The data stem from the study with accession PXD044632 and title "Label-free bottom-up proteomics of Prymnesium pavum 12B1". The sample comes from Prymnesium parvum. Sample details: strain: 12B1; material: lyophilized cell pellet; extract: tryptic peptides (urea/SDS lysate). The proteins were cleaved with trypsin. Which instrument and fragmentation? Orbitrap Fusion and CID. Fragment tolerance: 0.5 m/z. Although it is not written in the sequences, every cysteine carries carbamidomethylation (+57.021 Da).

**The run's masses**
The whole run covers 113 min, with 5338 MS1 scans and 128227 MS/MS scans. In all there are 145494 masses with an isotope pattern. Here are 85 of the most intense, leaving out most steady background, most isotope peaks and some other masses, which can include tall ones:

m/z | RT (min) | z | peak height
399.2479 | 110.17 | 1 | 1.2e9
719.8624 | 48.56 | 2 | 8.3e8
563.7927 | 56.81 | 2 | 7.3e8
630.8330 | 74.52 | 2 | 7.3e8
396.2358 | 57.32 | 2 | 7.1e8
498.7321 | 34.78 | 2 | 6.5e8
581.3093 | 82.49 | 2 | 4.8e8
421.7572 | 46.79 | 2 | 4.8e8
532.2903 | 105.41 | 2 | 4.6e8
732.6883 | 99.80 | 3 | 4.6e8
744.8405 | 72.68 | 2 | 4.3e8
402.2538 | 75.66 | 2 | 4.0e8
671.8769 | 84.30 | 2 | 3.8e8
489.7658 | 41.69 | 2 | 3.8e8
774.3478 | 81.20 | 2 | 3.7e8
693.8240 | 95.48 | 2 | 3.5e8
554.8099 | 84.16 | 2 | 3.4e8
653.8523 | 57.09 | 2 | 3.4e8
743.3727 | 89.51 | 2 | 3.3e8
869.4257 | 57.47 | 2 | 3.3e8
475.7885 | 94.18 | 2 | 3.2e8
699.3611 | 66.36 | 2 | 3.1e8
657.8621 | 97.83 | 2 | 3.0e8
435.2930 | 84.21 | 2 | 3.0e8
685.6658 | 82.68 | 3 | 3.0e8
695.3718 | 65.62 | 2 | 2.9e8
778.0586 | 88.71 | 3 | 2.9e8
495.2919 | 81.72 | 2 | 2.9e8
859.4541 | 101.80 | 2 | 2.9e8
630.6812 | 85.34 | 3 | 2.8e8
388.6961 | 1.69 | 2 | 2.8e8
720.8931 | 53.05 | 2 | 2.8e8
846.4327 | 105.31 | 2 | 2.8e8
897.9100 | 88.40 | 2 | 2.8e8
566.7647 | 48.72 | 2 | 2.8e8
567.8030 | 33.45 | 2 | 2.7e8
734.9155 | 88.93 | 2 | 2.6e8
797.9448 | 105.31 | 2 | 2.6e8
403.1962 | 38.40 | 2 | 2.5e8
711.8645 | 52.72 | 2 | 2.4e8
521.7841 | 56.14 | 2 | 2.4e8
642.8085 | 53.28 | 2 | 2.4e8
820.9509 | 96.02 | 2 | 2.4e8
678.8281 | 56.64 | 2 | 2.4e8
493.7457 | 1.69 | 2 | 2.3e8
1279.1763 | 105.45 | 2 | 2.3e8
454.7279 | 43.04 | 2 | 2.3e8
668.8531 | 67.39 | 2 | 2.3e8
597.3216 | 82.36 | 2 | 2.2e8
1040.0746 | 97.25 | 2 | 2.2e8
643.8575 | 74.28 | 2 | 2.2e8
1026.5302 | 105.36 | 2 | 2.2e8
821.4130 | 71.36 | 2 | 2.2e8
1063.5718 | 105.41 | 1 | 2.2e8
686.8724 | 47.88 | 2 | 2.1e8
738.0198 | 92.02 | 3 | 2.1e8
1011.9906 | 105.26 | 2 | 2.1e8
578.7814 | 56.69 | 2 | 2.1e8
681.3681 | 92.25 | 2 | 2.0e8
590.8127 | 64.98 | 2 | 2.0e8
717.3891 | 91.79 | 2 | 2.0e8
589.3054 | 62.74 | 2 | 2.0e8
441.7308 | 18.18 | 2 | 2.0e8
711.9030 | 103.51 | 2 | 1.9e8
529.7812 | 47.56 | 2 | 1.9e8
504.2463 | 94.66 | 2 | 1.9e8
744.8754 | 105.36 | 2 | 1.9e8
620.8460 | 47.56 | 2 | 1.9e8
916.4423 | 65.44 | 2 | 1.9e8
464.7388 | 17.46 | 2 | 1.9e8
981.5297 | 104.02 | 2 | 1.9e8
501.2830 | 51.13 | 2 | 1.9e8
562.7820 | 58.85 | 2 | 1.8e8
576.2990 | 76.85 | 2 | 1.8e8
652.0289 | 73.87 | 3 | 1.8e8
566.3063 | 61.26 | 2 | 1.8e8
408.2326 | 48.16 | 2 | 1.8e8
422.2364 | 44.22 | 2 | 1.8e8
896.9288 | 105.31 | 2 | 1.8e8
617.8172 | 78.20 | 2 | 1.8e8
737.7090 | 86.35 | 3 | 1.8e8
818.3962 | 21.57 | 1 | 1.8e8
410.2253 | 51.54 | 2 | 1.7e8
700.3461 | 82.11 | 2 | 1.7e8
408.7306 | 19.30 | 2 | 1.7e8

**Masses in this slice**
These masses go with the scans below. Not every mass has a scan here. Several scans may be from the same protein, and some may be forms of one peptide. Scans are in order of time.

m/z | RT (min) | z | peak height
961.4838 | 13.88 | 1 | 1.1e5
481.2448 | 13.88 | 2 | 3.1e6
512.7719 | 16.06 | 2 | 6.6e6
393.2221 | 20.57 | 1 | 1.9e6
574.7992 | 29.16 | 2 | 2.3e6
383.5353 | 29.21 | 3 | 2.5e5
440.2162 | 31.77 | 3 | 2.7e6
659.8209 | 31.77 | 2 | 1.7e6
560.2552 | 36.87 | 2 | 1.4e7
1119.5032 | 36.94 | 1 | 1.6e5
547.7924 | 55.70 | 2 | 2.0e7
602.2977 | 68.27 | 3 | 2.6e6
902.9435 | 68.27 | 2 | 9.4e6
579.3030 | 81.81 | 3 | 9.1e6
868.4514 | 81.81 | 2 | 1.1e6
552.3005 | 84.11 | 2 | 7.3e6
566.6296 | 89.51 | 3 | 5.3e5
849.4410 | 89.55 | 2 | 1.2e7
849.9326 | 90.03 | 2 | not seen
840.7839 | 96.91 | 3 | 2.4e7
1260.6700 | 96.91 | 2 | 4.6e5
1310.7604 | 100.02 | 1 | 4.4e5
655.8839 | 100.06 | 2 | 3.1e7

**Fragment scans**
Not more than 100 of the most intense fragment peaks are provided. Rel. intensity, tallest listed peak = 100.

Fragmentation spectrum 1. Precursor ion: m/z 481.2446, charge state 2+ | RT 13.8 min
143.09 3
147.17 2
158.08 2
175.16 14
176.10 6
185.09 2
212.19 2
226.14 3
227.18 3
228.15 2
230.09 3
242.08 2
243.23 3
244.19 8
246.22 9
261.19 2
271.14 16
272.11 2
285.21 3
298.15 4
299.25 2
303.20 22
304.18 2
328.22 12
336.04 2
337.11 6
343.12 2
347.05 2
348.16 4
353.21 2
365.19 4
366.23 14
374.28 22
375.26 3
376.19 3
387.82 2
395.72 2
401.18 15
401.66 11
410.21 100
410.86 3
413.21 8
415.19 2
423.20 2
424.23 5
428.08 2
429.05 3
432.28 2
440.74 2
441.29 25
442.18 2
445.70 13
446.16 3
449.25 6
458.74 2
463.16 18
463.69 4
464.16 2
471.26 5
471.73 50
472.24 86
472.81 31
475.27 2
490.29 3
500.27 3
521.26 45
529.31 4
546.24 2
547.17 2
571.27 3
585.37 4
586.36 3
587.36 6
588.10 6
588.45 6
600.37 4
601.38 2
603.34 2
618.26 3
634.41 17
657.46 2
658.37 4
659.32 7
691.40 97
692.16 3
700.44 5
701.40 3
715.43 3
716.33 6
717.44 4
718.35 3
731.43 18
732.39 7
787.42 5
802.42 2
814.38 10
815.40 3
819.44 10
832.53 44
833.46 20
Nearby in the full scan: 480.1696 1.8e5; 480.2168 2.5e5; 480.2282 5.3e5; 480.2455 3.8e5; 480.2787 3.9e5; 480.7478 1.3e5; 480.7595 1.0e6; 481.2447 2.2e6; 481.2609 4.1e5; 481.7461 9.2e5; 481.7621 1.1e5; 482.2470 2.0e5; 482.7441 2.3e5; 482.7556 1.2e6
Interpreted peaks:
y1 +R 175.16
y2 +A 246.22
y3 +G 303.20
y4 +A 374.28
y5 +M(+15.99) 521.26
y6 +I 634.41
y7 +G 691.40
y8 +Q 819.44
y8(2+) 410.21
y9(2+) +A 445.70
b2 +AA 143.09
b3 +Q 271.14
b4 +G 328.22
b5 +I 441.29
b7 +M(+15.99)A 659.32
b8 +G 716.33
b9 +A 787.42
y3-18 285.21
y8-17 802.42
b5-17 424.23
b6-17 571.27
a3 243.23
precursor-18(2+) 472.24
y4 iso1 375.26
b5 iso1 442.18
Peptide: AAQGIM(+15.99)AGAR
How sure: high
Protein: Protein kinase domain-containing protein (AB1Y20_015708, A0AB34K279)

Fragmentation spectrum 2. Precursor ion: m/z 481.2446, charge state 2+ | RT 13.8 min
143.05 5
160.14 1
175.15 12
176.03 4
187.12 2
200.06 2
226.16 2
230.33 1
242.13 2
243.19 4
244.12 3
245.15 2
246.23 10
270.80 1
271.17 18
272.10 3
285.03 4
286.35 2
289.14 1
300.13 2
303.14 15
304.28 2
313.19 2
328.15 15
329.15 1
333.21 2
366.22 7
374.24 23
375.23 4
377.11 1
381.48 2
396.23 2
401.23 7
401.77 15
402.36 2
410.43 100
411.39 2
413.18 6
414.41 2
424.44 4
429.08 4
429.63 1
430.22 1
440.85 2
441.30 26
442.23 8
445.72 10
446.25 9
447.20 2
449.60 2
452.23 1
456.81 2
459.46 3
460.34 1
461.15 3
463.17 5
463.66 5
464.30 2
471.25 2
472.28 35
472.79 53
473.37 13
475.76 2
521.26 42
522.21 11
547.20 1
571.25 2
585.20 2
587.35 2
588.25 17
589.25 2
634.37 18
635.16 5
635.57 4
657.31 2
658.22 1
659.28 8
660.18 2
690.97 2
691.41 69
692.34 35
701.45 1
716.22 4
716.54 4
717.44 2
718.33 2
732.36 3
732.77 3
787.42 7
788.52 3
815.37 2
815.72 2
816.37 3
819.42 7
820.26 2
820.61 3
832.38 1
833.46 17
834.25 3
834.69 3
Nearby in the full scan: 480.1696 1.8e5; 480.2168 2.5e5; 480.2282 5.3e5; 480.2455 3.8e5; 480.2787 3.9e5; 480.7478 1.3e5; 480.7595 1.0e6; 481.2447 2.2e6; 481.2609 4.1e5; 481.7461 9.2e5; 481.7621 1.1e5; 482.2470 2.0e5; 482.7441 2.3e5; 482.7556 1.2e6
The same precursor as scan 1 and at about the same time. Shared peaks include that scan's y3, y4, y5, y6, y7, y8, y8(2+) and y9(2+).
Interpreted peaks:
y1 +R 175.15
y2 +A 246.23
y3 +G 303.14
y4 +A 374.24
y5 +M(+15.99) 521.26
y6 +I 634.37
y7 +G 691.41
y8 +Q 819.42
y8(2+) 410.43
y9(2+) +A 445.72
b2 +AA 143.05
b3 +Q 271.17
b4 +G 328.15
b5 +I 441.30
b6 +M(+15.99) 588.25
b7 +A 659.28
b9 +GA 787.42
a3 243.19
a4 300.13
precursor-18(2+) 472.28
y4 iso1 375.23
b5 iso1 442.23
y5 iso1 522.21
b6 iso1 589.25
b7 iso1 660.18
y7 iso1 692.34
b9 iso1 788.52
y8 iso1 820.26
Peptide: AAQGIM(+15.99)AGAR
How sure: high
Protein: Protein kinase domain-containing protein (AB1Y20_015708, A0AB34K279)

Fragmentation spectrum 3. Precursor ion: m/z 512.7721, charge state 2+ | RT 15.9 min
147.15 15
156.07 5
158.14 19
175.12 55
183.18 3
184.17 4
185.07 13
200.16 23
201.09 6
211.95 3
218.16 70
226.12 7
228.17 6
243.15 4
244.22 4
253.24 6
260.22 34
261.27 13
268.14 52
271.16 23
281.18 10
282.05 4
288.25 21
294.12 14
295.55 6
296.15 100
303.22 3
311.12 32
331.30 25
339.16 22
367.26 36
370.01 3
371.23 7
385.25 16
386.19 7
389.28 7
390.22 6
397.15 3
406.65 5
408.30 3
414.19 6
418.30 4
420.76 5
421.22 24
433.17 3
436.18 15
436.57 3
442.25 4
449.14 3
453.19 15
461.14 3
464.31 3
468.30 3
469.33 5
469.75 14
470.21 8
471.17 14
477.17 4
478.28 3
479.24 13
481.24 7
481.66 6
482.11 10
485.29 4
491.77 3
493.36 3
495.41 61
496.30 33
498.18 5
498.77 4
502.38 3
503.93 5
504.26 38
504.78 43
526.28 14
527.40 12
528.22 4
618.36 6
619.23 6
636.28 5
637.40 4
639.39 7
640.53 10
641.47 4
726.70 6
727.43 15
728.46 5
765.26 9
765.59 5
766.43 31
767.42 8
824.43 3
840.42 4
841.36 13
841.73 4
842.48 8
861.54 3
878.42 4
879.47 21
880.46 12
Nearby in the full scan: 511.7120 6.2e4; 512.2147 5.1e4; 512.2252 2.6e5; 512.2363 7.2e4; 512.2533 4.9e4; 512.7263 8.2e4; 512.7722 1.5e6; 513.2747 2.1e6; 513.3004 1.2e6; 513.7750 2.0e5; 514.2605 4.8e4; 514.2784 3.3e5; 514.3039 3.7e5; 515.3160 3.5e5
Interpreted peaks:
y1 +K 147.15
y2 +I 260.22
y3 +E 389.28
y4 +H 526.28
y5 +I 639.39
y7 +NS 840.42
b2 +SP 185.07
b6 636.28
b7 +E 765.26
b8 +I 878.42
y2-17 243.15
y3-18 371.23
b3-18 281.18
b5-18 481.24
b5-17 482.11
b6-18 618.36
b6-17 619.23
a3 271.16
precursor-18(2+) 504.26
Peptide: SPNSIHEIK
How sure: high
Protein: Protein kinase domain-containing protein (AB1Y20_015708, A0AB34K279)

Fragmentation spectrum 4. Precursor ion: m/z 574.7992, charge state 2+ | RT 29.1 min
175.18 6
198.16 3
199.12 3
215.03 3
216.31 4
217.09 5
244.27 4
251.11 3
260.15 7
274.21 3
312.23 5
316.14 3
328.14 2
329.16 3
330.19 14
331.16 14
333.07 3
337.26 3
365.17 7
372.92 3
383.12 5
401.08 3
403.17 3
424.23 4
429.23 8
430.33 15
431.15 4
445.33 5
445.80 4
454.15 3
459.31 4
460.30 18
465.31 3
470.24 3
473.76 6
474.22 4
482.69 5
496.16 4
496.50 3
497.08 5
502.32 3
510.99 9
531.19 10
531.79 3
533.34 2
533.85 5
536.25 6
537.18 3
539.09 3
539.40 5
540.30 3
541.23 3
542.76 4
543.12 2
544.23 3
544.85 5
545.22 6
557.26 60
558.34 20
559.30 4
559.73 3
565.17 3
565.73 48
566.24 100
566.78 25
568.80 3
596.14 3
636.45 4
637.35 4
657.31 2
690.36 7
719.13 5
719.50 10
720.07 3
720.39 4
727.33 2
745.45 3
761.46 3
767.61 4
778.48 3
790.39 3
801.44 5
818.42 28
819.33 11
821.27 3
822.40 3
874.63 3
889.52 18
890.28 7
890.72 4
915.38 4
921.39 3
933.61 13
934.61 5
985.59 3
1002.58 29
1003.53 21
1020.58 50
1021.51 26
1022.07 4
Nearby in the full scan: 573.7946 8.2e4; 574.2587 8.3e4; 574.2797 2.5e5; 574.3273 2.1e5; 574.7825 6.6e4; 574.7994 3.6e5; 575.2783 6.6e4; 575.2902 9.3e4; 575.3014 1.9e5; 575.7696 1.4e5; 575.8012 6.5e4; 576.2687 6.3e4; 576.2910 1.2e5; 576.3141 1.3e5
Interpreted peaks:
y2 +IK 260.15
y4 +VA 430.33
y6 +ME 690.36
y8 +DQ 933.61
y9 +S 1020.58
y9(2+) 510.99
b2 +KS 216.31
b4 +DQ 459.31
b6 +ME 719.50
b8 +VA 889.52
b9 +I 1002.58
b2-18 198.16
b9-17 985.59
b3 or y3 331.16
b7 or y7 818.42
precursor-18(2+) 566.24
y8 iso1 934.61
b9 iso1 1003.53
y9 iso1 1021.51
Peptide: KSDQMEVAIK
How sure: high
Protein: Protein kinase domain-containing protein (AB1Y20_015708, A0AB34K279)

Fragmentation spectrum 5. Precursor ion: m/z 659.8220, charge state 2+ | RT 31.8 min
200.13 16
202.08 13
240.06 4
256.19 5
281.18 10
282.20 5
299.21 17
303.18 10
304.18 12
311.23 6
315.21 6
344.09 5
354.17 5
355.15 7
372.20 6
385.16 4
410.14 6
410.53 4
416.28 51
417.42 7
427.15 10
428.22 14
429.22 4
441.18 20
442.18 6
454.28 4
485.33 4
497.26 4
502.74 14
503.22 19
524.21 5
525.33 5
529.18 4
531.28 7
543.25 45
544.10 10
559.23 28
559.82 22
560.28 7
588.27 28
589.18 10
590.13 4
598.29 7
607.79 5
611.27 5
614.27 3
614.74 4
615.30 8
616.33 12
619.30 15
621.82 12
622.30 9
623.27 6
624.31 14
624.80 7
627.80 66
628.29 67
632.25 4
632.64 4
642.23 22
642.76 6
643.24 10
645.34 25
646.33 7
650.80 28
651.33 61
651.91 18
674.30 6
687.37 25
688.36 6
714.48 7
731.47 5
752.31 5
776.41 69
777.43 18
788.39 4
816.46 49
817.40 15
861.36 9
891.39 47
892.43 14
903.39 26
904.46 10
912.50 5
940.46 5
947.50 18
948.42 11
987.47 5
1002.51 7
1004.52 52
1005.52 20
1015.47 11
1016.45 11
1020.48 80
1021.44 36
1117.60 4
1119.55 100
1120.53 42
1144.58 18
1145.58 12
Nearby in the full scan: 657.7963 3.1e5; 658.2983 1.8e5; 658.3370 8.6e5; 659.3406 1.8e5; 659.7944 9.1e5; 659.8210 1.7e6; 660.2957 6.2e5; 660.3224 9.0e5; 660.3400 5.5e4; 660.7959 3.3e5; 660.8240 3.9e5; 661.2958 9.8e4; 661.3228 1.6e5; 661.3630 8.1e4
Interpreted peaks:
y2 +QR 303.18
y3 +I 416.28
y4 +D 531.28
y5 +N 645.34
y6 +M 776.41
y7 +D 891.39
y8 +E 1020.48
y9 +V 1119.55
y10(2+) +K 624.31
b2 +AK 200.13
b3 +V 299.21
b4 +E 428.22
b5 +D 543.25
b6 +M 674.30
b7 +N 788.39
b8 +D 903.39
b9 +I 1016.45
b10 +Q 1144.58
y5-17 628.29
y8-18 1002.51
b3-18 281.18
precursor-18(2+) 650.80
y3 iso1 417.42
b4 iso1 429.22
b5 iso1 544.10
y6 iso1 777.43
y7 iso1 892.43
b8 iso1 904.46
y8 iso1 1021.44
y9 iso1 1120.53
b10 iso1 1145.58
Peptide: AKVEDMNDIQR
How sure: high
Protein: Protein kinase domain-containing protein (AB1Y20_015708, A0AB34K279)

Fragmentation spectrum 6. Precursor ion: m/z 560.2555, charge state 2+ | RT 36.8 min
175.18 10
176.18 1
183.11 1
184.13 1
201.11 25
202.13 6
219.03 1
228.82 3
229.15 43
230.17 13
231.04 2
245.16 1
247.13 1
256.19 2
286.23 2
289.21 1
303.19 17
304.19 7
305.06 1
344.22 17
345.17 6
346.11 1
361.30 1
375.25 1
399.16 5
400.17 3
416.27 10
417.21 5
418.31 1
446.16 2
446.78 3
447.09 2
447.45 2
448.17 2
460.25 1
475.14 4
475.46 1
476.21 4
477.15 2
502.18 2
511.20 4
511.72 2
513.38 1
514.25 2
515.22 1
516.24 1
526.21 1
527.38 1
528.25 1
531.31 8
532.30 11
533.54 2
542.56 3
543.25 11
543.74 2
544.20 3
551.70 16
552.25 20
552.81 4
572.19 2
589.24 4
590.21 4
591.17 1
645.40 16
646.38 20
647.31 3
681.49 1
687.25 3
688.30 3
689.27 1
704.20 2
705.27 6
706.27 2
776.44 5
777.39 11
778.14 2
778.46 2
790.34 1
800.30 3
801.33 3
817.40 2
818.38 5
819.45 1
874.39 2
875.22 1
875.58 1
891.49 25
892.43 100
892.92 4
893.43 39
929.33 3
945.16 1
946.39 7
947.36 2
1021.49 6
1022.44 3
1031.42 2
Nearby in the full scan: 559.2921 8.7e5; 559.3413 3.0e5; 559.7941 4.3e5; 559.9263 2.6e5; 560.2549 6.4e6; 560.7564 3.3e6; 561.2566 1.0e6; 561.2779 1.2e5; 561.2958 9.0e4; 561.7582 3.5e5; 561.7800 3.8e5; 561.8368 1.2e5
Compared with scan 5, the neutral mass is about 199.13 Da lighter. The peaks in common include that scan's y2, y3, y4, y5, y6 and y7. Moved by the same mass: that scan's b4 to 229.15 (b2 here), b5 to 344.22 (b3 here), b6 to 475.14 (b4 here), b7 to 589.24 (b5 here), b8 to 704.20 (b6 here).
Interpreted peaks:
y1 +R 175.18
y2 +Q 303.19
y3 +I 416.27
y4 +D 531.31
y5 +N 645.40
y6 +M 776.44
y7 +D 891.49
b2 +VE 229.15
b3 +D 344.22
b4 +M 475.14
b5 +N 589.24
b6 +D 704.20
b6-17 687.25
b7-17 800.30
a2 201.11
Peptide: VEDMNDIQR
How sure: high
Protein: Protein kinase domain-containing protein (AB1Y20_015708, A0AB34K279)

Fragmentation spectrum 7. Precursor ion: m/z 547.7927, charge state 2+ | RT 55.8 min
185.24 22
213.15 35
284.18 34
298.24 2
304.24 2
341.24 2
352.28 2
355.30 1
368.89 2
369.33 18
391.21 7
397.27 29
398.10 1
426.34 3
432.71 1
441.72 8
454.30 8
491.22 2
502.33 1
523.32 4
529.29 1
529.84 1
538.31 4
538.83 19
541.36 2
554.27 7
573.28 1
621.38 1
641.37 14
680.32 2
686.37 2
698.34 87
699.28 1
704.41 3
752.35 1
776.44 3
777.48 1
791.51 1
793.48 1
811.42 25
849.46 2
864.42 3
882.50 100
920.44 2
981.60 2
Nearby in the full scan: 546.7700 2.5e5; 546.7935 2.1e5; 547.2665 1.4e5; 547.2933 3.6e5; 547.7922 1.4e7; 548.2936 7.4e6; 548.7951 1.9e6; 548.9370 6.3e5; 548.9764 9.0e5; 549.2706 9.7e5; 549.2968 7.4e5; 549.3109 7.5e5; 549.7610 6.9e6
Interpreted peaks:
y2 +ER 304.24
y3 +S 391.21
y4 +Y 554.27
y5 +S 641.37
y6 +G 698.34
y7 +L 811.42
y8 +A 882.50
y8(2+) 441.72
y9 +V 981.60
b2 +IV 213.15
b3 +A 284.18
b4 +L 397.27
b5 +G 454.30
b6 +S 541.36
b7 +Y 704.41
b9 +SE 920.44
y6-18 680.32
y8-18 864.42
b6-18 523.32
a2 185.24
a4 369.33
a5 426.34
precursor-18(2+) 538.83
b4 iso1 398.10
y6 iso1 699.28
Peptide: IVALGSYSER
How sure: high
Protein: Protein kinase domain-containing protein (AB1Y20_015708, A0AB34K279)

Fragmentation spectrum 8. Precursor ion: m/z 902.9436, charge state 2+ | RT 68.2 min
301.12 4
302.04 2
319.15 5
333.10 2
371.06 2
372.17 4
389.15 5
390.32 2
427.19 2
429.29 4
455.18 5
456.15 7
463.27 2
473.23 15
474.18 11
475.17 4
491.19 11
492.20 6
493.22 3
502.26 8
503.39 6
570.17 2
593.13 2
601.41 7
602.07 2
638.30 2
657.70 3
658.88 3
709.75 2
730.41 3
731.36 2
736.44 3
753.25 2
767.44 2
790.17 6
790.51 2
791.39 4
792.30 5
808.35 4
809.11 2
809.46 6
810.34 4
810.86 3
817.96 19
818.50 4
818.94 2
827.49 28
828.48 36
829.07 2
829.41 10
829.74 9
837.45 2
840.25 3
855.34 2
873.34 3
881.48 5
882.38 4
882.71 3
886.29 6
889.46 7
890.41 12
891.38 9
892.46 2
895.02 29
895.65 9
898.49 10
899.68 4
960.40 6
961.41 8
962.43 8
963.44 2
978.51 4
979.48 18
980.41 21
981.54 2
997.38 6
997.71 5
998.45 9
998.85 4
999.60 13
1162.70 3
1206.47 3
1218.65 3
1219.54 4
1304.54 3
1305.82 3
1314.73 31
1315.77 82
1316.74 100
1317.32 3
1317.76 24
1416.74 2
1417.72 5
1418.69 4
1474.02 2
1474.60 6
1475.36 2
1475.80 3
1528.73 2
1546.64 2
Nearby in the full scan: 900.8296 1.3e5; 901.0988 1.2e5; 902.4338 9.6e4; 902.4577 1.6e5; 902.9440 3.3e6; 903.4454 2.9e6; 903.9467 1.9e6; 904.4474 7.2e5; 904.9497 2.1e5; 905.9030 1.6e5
Interpreted peaks:
y3 +QNK 389.15
y4 +L 502.26
y5 +V 601.41
y6 +E 730.41
y7 +P 827.49
y8 +A 898.49
y12 1314.73
b3 +TAC 333.10
b5 +GT 491.19
b8 +PGY 808.35
b10 +VA 978.51
b14 1416.74
y7-18 809.46
y8-17 881.48
y9-18 979.48
b5-18 473.23
b6-18 570.17
b9-18 889.46
b9-17 890.41
b10-18 960.40
b10-17 961.41
a5 463.27
y8 iso1 899.68
Peptide: TACGTPGYVAPEVLQNK
How sure: high
Protein: Protein kinase domain-containing protein (AB1Y20_015708, A0AB34K279)

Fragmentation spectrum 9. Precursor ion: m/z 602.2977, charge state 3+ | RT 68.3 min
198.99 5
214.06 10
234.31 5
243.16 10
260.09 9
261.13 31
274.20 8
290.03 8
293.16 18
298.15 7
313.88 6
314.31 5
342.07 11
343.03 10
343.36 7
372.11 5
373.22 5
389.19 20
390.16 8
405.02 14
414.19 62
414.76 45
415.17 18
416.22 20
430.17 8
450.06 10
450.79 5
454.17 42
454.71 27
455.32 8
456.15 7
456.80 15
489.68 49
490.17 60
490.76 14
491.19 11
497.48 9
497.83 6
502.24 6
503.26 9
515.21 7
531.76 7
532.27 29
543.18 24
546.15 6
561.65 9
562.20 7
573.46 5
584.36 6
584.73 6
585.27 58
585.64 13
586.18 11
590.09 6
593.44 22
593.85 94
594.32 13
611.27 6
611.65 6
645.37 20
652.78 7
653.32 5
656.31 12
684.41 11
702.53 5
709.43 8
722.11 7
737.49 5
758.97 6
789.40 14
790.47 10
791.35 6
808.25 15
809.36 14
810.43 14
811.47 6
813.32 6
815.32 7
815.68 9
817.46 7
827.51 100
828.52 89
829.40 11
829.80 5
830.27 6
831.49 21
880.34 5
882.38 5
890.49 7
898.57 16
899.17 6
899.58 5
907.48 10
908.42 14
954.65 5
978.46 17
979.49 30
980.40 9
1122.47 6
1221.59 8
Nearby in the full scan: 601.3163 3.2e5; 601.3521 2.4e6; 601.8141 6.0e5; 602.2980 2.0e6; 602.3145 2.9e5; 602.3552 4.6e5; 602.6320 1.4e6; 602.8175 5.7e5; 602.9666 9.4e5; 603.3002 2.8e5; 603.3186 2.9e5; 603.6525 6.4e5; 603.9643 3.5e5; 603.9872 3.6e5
The same neutral mass as scan 8, in a different charge state and at about the same time. Recurring here: that scan's b10, y3, y4, y7 and y8.
Interpreted peaks:
y2 +NK 261.13
y3 +Q 389.19
y4 +L 502.24
y7 +PEV 827.51
y7(2+) 414.19
y8 +A 898.57
y8(2+) 450.06
b7 645.37
b8(2+) +Y 405.02
b9 +V 907.48
b9(2+) 454.17
b10 +A 978.46
b10(2+) 490.17
y2-18 243.16
y5-17 584.36
b12-18(2+) 593.85
Peptide: TACGTPGYVAPEVLQNK
How sure: high
Protein: Protein kinase domain-containing protein (AB1Y20_015708, A0AB34K279)

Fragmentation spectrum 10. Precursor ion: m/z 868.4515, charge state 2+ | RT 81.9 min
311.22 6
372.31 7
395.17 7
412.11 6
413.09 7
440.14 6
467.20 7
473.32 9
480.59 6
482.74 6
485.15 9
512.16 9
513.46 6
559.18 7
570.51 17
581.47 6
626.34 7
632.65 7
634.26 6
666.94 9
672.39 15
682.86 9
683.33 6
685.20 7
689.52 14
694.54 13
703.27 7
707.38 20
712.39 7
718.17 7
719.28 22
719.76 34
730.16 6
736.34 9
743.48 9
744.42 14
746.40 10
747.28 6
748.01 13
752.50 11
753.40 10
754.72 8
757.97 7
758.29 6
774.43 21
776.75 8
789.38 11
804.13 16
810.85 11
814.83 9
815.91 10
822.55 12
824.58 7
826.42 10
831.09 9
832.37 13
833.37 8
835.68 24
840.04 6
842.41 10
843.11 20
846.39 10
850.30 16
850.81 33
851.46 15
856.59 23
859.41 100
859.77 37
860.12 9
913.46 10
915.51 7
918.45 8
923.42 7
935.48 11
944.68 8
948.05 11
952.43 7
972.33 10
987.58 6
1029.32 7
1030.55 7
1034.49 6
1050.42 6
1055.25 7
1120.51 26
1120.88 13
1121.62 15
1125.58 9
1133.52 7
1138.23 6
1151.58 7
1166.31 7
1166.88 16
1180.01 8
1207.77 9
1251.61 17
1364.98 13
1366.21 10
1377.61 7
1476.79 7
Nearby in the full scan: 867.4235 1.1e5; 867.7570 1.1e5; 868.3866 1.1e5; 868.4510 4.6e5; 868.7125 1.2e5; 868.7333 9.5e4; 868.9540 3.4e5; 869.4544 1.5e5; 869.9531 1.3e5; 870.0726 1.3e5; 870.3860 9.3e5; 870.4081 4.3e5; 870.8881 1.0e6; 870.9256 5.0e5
Interpreted peaks:
y4 473.32
y5 +P 570.51
y6 +H 707.38
y7 +D 822.55
y8 +I 935.48
y10 +GQ 1120.51
y11 +M 1251.61
y11(2+) 626.34
y12 +I 1364.98
y12(2+) 682.86
y14(2+) +IE 804.13
b3 +EIE 372.31
b4 +I 485.15
b12 1377.61
b4-18 467.20
y6-18 or b12(2+) 689.52
precursor-18(2+) 859.41
Peptide: EIEIMGQIDHPNVIK
How sure: high
Protein: Protein kinase domain-containing protein (AB1Y20_015708, A0AB34K279)

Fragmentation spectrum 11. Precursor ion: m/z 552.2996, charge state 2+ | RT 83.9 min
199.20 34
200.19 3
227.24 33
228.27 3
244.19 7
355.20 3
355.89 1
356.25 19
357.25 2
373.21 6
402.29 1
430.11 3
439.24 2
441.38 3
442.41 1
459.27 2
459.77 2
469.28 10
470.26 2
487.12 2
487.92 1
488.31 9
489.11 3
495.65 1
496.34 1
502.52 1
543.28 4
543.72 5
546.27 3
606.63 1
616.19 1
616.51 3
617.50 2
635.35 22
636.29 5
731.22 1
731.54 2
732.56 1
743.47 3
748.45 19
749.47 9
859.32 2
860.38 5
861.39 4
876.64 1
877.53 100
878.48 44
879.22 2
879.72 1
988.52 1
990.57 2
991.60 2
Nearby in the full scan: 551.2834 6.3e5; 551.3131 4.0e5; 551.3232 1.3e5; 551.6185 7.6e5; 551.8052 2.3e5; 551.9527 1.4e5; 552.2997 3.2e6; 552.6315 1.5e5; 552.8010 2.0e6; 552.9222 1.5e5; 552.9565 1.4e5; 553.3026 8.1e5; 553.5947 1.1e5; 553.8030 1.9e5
Interpreted peaks:
y2 +PK 244.19
y3 +E 373.21
y4 +D 488.31
y5 +F 635.35
y6 +I 748.45
y7 +E 877.53
b2 +LI 227.24
b3 +E 356.25
b4 +I 469.28
b5 +F 616.51
y3-18 355.20
y7-18 859.32
a2 199.20
a4 441.38
precursor-18(2+) 543.28
b3 iso1 357.25
y4 iso1 489.11
b5 iso1 617.50
y5 iso1 636.29
y6 iso1 749.47
y7 iso1 878.48
Peptide: LIEIFDEPK
How sure: high
Protein: Protein kinase domain-containing protein (AB1Y20_015708, A0AB34K279)

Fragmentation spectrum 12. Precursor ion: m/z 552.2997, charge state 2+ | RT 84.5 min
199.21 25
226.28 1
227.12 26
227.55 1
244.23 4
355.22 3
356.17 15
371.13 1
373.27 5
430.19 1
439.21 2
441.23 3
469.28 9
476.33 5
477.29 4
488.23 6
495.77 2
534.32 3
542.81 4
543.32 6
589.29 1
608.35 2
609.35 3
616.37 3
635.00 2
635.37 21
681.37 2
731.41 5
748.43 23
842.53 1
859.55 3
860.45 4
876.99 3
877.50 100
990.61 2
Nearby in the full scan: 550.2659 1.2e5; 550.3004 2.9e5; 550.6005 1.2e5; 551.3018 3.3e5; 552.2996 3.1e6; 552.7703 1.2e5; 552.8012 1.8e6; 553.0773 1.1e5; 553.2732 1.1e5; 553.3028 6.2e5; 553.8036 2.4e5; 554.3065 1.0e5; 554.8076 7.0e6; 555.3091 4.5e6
Same precursor as scan 11. Shared peaks include scan 11's b4, b5, y2, y3, y4, y5, y6 and y7.
Interpreted peaks:
y2 +PK 244.23
y3 +E 373.27
y4 +D 488.23
y5 +F 635.37
y6 +I 748.43
y7 +E 877.50
b2 +LI 227.12
b3 +E 356.17
b4 +I 469.28
b5 +F 616.37
y3-18 355.22
y7-18 859.55
a2 199.21
a4 441.23
precursor-18(2+) 543.32
Peptide: LIEIFDEPK
How sure: high
Protein: Protein kinase domain-containing protein (AB1Y20_015708, A0AB34K279)

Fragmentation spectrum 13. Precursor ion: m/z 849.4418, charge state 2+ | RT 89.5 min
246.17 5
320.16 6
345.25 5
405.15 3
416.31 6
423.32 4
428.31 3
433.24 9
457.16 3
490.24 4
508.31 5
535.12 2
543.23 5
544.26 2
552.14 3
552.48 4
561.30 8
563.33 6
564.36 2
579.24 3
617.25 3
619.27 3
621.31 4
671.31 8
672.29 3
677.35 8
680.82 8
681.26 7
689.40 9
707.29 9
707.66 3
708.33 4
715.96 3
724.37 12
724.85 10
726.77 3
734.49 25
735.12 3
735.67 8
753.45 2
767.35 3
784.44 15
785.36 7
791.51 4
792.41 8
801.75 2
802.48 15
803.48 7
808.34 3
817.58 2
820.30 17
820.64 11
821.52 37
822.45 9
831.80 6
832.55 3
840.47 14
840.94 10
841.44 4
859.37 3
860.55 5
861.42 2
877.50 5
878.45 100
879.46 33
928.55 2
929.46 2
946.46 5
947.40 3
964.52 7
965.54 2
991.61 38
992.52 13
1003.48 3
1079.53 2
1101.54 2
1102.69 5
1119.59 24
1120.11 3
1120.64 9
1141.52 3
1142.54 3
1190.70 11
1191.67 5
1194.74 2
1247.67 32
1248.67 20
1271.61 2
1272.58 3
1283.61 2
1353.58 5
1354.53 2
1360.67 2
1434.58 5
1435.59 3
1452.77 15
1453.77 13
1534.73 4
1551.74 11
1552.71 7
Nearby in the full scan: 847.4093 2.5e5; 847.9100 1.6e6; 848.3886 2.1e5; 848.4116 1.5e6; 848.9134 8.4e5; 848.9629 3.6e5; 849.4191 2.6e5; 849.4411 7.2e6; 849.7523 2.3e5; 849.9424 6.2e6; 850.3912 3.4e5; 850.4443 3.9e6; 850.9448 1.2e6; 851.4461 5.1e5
Interpreted peaks:
y2 +VK 246.17
y3 +V 345.25
y4 +A 416.31
y5 +F 563.33
y6 +N 677.35
y7 +G 734.49
y8 +S 821.52
y9 +G 878.45
y10 +L 991.61
y11 +Q 1119.59
y12 +A 1190.70
y13 +G 1247.67
y15(2+) +SI 724.37
b5 508.31
b6 +A 579.24
b7 +Q 707.29
b8 +L 820.30
b9 +G 877.50
b10 +S 964.52
b14 1353.58
b15 +V 1452.77
b16 +V 1551.74
y11-18 1101.54
y11-17 1102.69
b3-18 320.16
b4-18 433.24
b5-18 490.24
b6-18 561.30
b7-18 689.40
b8-18 802.48
b9-18 859.37
b10-18 946.46
b11-18 1003.48
b16-17 1534.73
a4 423.32
a8 792.41
precursor-18(2+) 840.47
y5 iso1 564.36
y8 iso1 822.45
y9 iso1 879.46
b10 iso1 965.54
y10 iso1 992.52
y12 iso1 1191.67
y13 iso1 1248.67
b14 iso1 1354.53
b15 iso1 1453.77
b16 iso1 1552.71
Peptide: SYSIGAQLGSGNFAVVK
How sure: high
Protein: Protein kinase domain-containing protein (AB1Y20_015708, A0AB34K279)

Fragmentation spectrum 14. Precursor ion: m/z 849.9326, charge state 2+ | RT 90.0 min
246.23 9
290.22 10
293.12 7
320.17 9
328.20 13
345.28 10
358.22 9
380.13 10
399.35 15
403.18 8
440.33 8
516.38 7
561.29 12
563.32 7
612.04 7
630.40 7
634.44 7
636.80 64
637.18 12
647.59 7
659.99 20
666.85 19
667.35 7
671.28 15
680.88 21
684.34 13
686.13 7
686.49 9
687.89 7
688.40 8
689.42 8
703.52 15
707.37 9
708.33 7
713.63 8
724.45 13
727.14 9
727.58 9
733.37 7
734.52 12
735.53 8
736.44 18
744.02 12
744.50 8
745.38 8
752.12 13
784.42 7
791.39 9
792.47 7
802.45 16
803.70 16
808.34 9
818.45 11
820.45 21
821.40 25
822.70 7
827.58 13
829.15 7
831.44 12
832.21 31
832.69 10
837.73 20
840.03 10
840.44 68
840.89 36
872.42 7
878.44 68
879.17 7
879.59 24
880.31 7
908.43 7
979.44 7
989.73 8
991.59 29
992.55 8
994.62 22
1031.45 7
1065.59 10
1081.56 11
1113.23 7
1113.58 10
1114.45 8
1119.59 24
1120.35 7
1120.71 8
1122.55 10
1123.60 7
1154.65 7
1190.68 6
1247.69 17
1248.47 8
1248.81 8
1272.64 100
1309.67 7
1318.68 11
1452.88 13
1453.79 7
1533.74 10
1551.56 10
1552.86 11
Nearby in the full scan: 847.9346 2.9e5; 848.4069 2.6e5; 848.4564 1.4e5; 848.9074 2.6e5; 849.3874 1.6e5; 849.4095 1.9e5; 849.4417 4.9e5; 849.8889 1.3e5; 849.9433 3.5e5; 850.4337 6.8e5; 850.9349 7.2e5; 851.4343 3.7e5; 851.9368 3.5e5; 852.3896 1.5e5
Interpreted peaks:
y2 +VK 246.23
y3 +V 345.28
y5 +FA 563.32
y7 +GN 734.52
y8 +S 821.40
y9 +G 878.44
y10 +L 991.59
y11 +Q 1119.59
y12 +A 1190.68
y13 +G 1247.69
y14(2+) +I 680.88
y15(2+) +S 724.45
b7 707.37
b8 +L 820.45
y3-17 328.20
y4-17 399.35
b3-18 320.17
b6-18 561.29
b8-18 802.45
b16-18 1533.74
precursor-18(2+) 840.44
y10 iso1 992.55
Peptide: SYSIGAQLGSGNFAVVK with an M+1 precursor
How sure: fairly high
Protein: Protein kinase domain-containing protein (AB1Y20_015708, A0AB34K279)

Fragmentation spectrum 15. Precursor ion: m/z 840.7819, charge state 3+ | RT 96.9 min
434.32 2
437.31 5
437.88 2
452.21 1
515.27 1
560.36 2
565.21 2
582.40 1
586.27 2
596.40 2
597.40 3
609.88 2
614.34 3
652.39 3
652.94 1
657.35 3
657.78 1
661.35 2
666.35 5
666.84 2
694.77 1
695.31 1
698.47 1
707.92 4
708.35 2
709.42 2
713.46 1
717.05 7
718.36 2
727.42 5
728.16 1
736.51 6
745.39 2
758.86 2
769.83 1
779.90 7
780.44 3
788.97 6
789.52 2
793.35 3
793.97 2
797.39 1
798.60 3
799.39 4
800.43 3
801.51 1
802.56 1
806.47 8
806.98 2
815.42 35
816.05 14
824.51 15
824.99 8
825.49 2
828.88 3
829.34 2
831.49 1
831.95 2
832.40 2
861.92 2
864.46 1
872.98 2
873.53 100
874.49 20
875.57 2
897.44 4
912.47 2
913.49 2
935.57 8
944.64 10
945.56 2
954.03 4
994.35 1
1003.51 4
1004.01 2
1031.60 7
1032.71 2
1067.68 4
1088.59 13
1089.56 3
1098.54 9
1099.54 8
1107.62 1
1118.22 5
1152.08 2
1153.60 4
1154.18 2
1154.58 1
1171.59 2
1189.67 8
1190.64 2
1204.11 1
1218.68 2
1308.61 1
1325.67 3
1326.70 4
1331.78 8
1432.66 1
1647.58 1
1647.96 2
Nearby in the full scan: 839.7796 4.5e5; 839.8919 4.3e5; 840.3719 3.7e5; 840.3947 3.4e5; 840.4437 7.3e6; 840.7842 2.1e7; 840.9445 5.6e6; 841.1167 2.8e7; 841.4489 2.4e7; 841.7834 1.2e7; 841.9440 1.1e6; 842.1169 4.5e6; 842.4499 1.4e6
Interpreted peaks:
y9 873.53
y9(2+) 437.31
y10 +A 944.64
y11 +S 1031.60
y12 +G 1088.59
y13 +T 1189.67
y17(2+) 861.92
y18(2+) +A 897.44
y19(2+) +L 954.03
y20(2+) +V 1003.51
y21(2+) +Q 1067.68
y22(2+) +T 1118.22
y23(2+) +A 1153.60
b6 614.34
b7 +L 727.42
b8 +A 798.60
b9 +H 935.57
b11(2+) +PW 609.88
b12 +I 1331.78
b12(2+) 666.35
b13(2+) +T 717.05
b15(2+) +GS 788.97
b16 +A 1647.96
b16(2+) 824.51
b23(2+) 1152.08
b6-18 596.40
b6-17 597.40
b16-18(2+) 815.42
y9 iso1 874.49
y10 iso1 945.56
y12 iso1 1089.56
y13 iso1 1190.64
Peptide: LTATQVLAHPWITGSAPDTSLAAAK
How sure: high
Protein: Protein kinase domain-containing protein (AB1Y20_015708, A0AB34K279)

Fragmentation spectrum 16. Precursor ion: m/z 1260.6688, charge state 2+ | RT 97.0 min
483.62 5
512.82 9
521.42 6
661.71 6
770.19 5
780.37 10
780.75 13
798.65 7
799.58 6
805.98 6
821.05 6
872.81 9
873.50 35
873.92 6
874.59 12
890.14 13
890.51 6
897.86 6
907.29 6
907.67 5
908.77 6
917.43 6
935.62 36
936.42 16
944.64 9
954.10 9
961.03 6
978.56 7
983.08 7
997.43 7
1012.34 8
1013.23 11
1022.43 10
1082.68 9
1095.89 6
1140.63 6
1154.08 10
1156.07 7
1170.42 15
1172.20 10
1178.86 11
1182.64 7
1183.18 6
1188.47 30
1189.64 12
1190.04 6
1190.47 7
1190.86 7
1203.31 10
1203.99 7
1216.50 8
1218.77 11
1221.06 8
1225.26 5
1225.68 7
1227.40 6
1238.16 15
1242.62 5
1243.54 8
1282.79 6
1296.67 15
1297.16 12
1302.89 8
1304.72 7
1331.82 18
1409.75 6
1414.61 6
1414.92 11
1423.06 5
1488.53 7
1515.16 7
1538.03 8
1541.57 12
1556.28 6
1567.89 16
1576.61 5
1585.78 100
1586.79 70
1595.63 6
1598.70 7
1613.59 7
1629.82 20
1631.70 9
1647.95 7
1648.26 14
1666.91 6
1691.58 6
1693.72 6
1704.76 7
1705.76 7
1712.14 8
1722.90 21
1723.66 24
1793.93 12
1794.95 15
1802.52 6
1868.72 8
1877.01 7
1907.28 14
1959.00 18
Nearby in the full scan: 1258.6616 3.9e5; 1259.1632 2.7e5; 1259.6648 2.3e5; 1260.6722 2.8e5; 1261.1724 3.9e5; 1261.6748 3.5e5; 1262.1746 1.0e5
Same neutral mass as scan 15, at another charge and at about the same time. Recurring here: that scan's b9, b12, b16, y9, y10, y13 and y19(2+).
Interpreted peaks:
y9 873.50
y10 +A 944.64
y13 +TGS 1189.64
y14 +I 1302.89
y16 +PW 1585.78
y17 +H 1722.90
y18 +A 1793.93
y19(2+) +L 954.10
b9 935.62
b11 +PW 1218.77
b12 +I 1331.82
b16 1647.95
y16-18 1567.89
b16-18 1629.82
a9 907.67
b9 iso1 936.42
y16 iso1 1586.79
y18 iso1 1794.95
Peptide: LTATQVLAHPWITGSAPDTSLAAAK
How sure: high
Protein: Protein kinase domain-containing protein (AB1Y20_015708, A0AB34K279)

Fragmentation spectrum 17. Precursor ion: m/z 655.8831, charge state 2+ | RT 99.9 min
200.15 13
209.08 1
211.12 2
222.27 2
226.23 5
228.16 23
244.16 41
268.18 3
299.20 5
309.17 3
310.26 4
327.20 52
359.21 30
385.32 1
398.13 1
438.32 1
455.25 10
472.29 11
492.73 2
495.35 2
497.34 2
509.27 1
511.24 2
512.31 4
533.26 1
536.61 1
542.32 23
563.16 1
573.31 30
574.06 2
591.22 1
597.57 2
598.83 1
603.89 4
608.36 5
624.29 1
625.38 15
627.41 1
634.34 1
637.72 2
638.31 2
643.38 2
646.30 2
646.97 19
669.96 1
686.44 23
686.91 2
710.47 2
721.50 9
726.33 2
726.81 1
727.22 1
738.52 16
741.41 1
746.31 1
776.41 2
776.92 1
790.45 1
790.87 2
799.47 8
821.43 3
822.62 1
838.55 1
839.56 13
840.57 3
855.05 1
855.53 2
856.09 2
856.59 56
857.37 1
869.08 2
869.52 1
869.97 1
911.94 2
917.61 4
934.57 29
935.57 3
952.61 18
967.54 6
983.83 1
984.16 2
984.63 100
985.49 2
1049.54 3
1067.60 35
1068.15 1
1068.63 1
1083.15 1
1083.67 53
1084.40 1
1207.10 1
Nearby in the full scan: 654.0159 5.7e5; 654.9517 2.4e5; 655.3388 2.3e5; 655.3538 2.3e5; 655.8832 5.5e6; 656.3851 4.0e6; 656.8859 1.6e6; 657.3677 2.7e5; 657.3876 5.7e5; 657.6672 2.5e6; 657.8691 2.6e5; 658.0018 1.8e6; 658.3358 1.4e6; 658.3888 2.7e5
Interpreted peaks:
y2 +PK 244.16
y3 +D 359.21
y4 +I 472.29
y5 +T 573.31
y6 +L 686.44
y7 +L 799.47
y8 +G 856.59
y9 +Q 984.63
y10 +V 1083.67
y10(2+) 542.32
b2 +NL 228.16
b3 +V 327.20
b4 +Q 455.25
b5 +G 512.31
b6 +L 625.38
b7 +L 738.52
b8 +T 839.56
b9 +I 952.61
b10 +D 1067.60
y2-18 226.23
y9-17 967.54
b2-17 211.12
b3-18 309.17
b3-17 310.26
b6-17 608.36
b7-17 721.50
b8-18 821.43
b9-18 934.57
b10-18 1049.54
a2 200.15
a3 299.20
precursor-18(2+) 646.97
b8-18 iso1 822.62
b8 iso1 840.57
y9 iso1 985.49
Peptide: NLVQGLLTIDPK
How sure: high
Protein: Protein kinase domain-containing protein (AB1Y20_015708, A0AB34K279)

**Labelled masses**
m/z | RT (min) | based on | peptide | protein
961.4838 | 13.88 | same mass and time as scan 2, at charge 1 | AAQGIM(+15.99)AGAR | Protein kinase domain-containing protein (A0AB34K279)
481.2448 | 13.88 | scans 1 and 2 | AAQGIM(+15.99)AGAR | Protein kinase domain-containing protein (A0AB34K279)
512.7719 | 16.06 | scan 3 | SPNSIHEIK | Protein kinase domain-containing protein (A0AB34K279)
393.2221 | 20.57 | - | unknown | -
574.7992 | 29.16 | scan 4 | KSDQMEVAIK | Protein kinase domain-containing protein (A0AB34K279)
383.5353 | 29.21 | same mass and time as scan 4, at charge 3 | KSDQMEVAIK | Protein kinase domain-containing protein (A0AB34K279)
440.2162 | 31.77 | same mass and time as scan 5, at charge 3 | AKVEDMNDIQR | Protein kinase domain-containing protein (A0AB34K279)
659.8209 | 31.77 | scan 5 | AKVEDMNDIQR | Protein kinase domain-containing protein (A0AB34K279)
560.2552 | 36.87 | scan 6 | VEDMNDIQR | Protein kinase domain-containing protein (A0AB34K279)
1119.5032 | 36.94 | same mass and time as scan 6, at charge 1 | VEDMNDIQR | Protein kinase domain-containing protein (A0AB34K279)
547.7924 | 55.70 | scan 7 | IVALGSYSER | Protein kinase domain-containing protein (A0AB34K279)
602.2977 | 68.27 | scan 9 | TACGTPGYVAPEVLQNK | Protein kinase domain-containing protein (A0AB34K279)
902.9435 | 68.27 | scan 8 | TACGTPGYVAPEVLQNK | Protein kinase domain-containing protein (A0AB34K279)
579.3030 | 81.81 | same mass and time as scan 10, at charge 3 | EIEIMGQIDHPNVIK | Protein kinase domain-containing protein (A0AB34K279)
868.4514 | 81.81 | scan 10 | EIEIMGQIDHPNVIK | Protein kinase domain-containing protein (A0AB34K279)
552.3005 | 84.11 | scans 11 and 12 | LIEIFDEPK | Protein kinase domain-containing protein (A0AB34K279)
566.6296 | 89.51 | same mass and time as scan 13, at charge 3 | SYSIGAQLGSGNFAVVK | Protein kinase domain-containing protein (A0AB34K279)
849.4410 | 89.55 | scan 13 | SYSIGAQLGSGNFAVVK | Protein kinase domain-containing protein (A0AB34K279)
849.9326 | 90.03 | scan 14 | SYSIGAQLGSGNFAVVK with an M+1 precursor | Protein kinase domain-containing protein (A0AB34K279)
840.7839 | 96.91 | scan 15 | LTATQVLAHPWITGSAPDTSLAAAK | Protein kinase domain-containing protein (A0AB34K279)
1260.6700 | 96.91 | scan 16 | LTATQVLAHPWITGSAPDTSLAAAK | Protein kinase domain-containing protein (A0AB34K279)
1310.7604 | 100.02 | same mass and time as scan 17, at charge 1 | NLVQGLLTIDPK | Protein kinase domain-containing protein (A0AB34K279)
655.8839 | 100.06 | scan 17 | NLVQGLLTIDPK | Protein kinase domain-containing protein (A0AB34K279)

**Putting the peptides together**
- Scans 1, 2, 3, 4, 5, 6, 7, 8, 9, 10, 11, 12, 13, 14, 15, 16 and 17: 12 peptides of Protein kinase domain-containing protein (AB1Y20_015708, A0AB34K279). These scans cover residues 12-28, 33-42, 47-81, 99-108, 143-151, 169-185, 244-255, 258-282 and 297-306 of its 312 residues.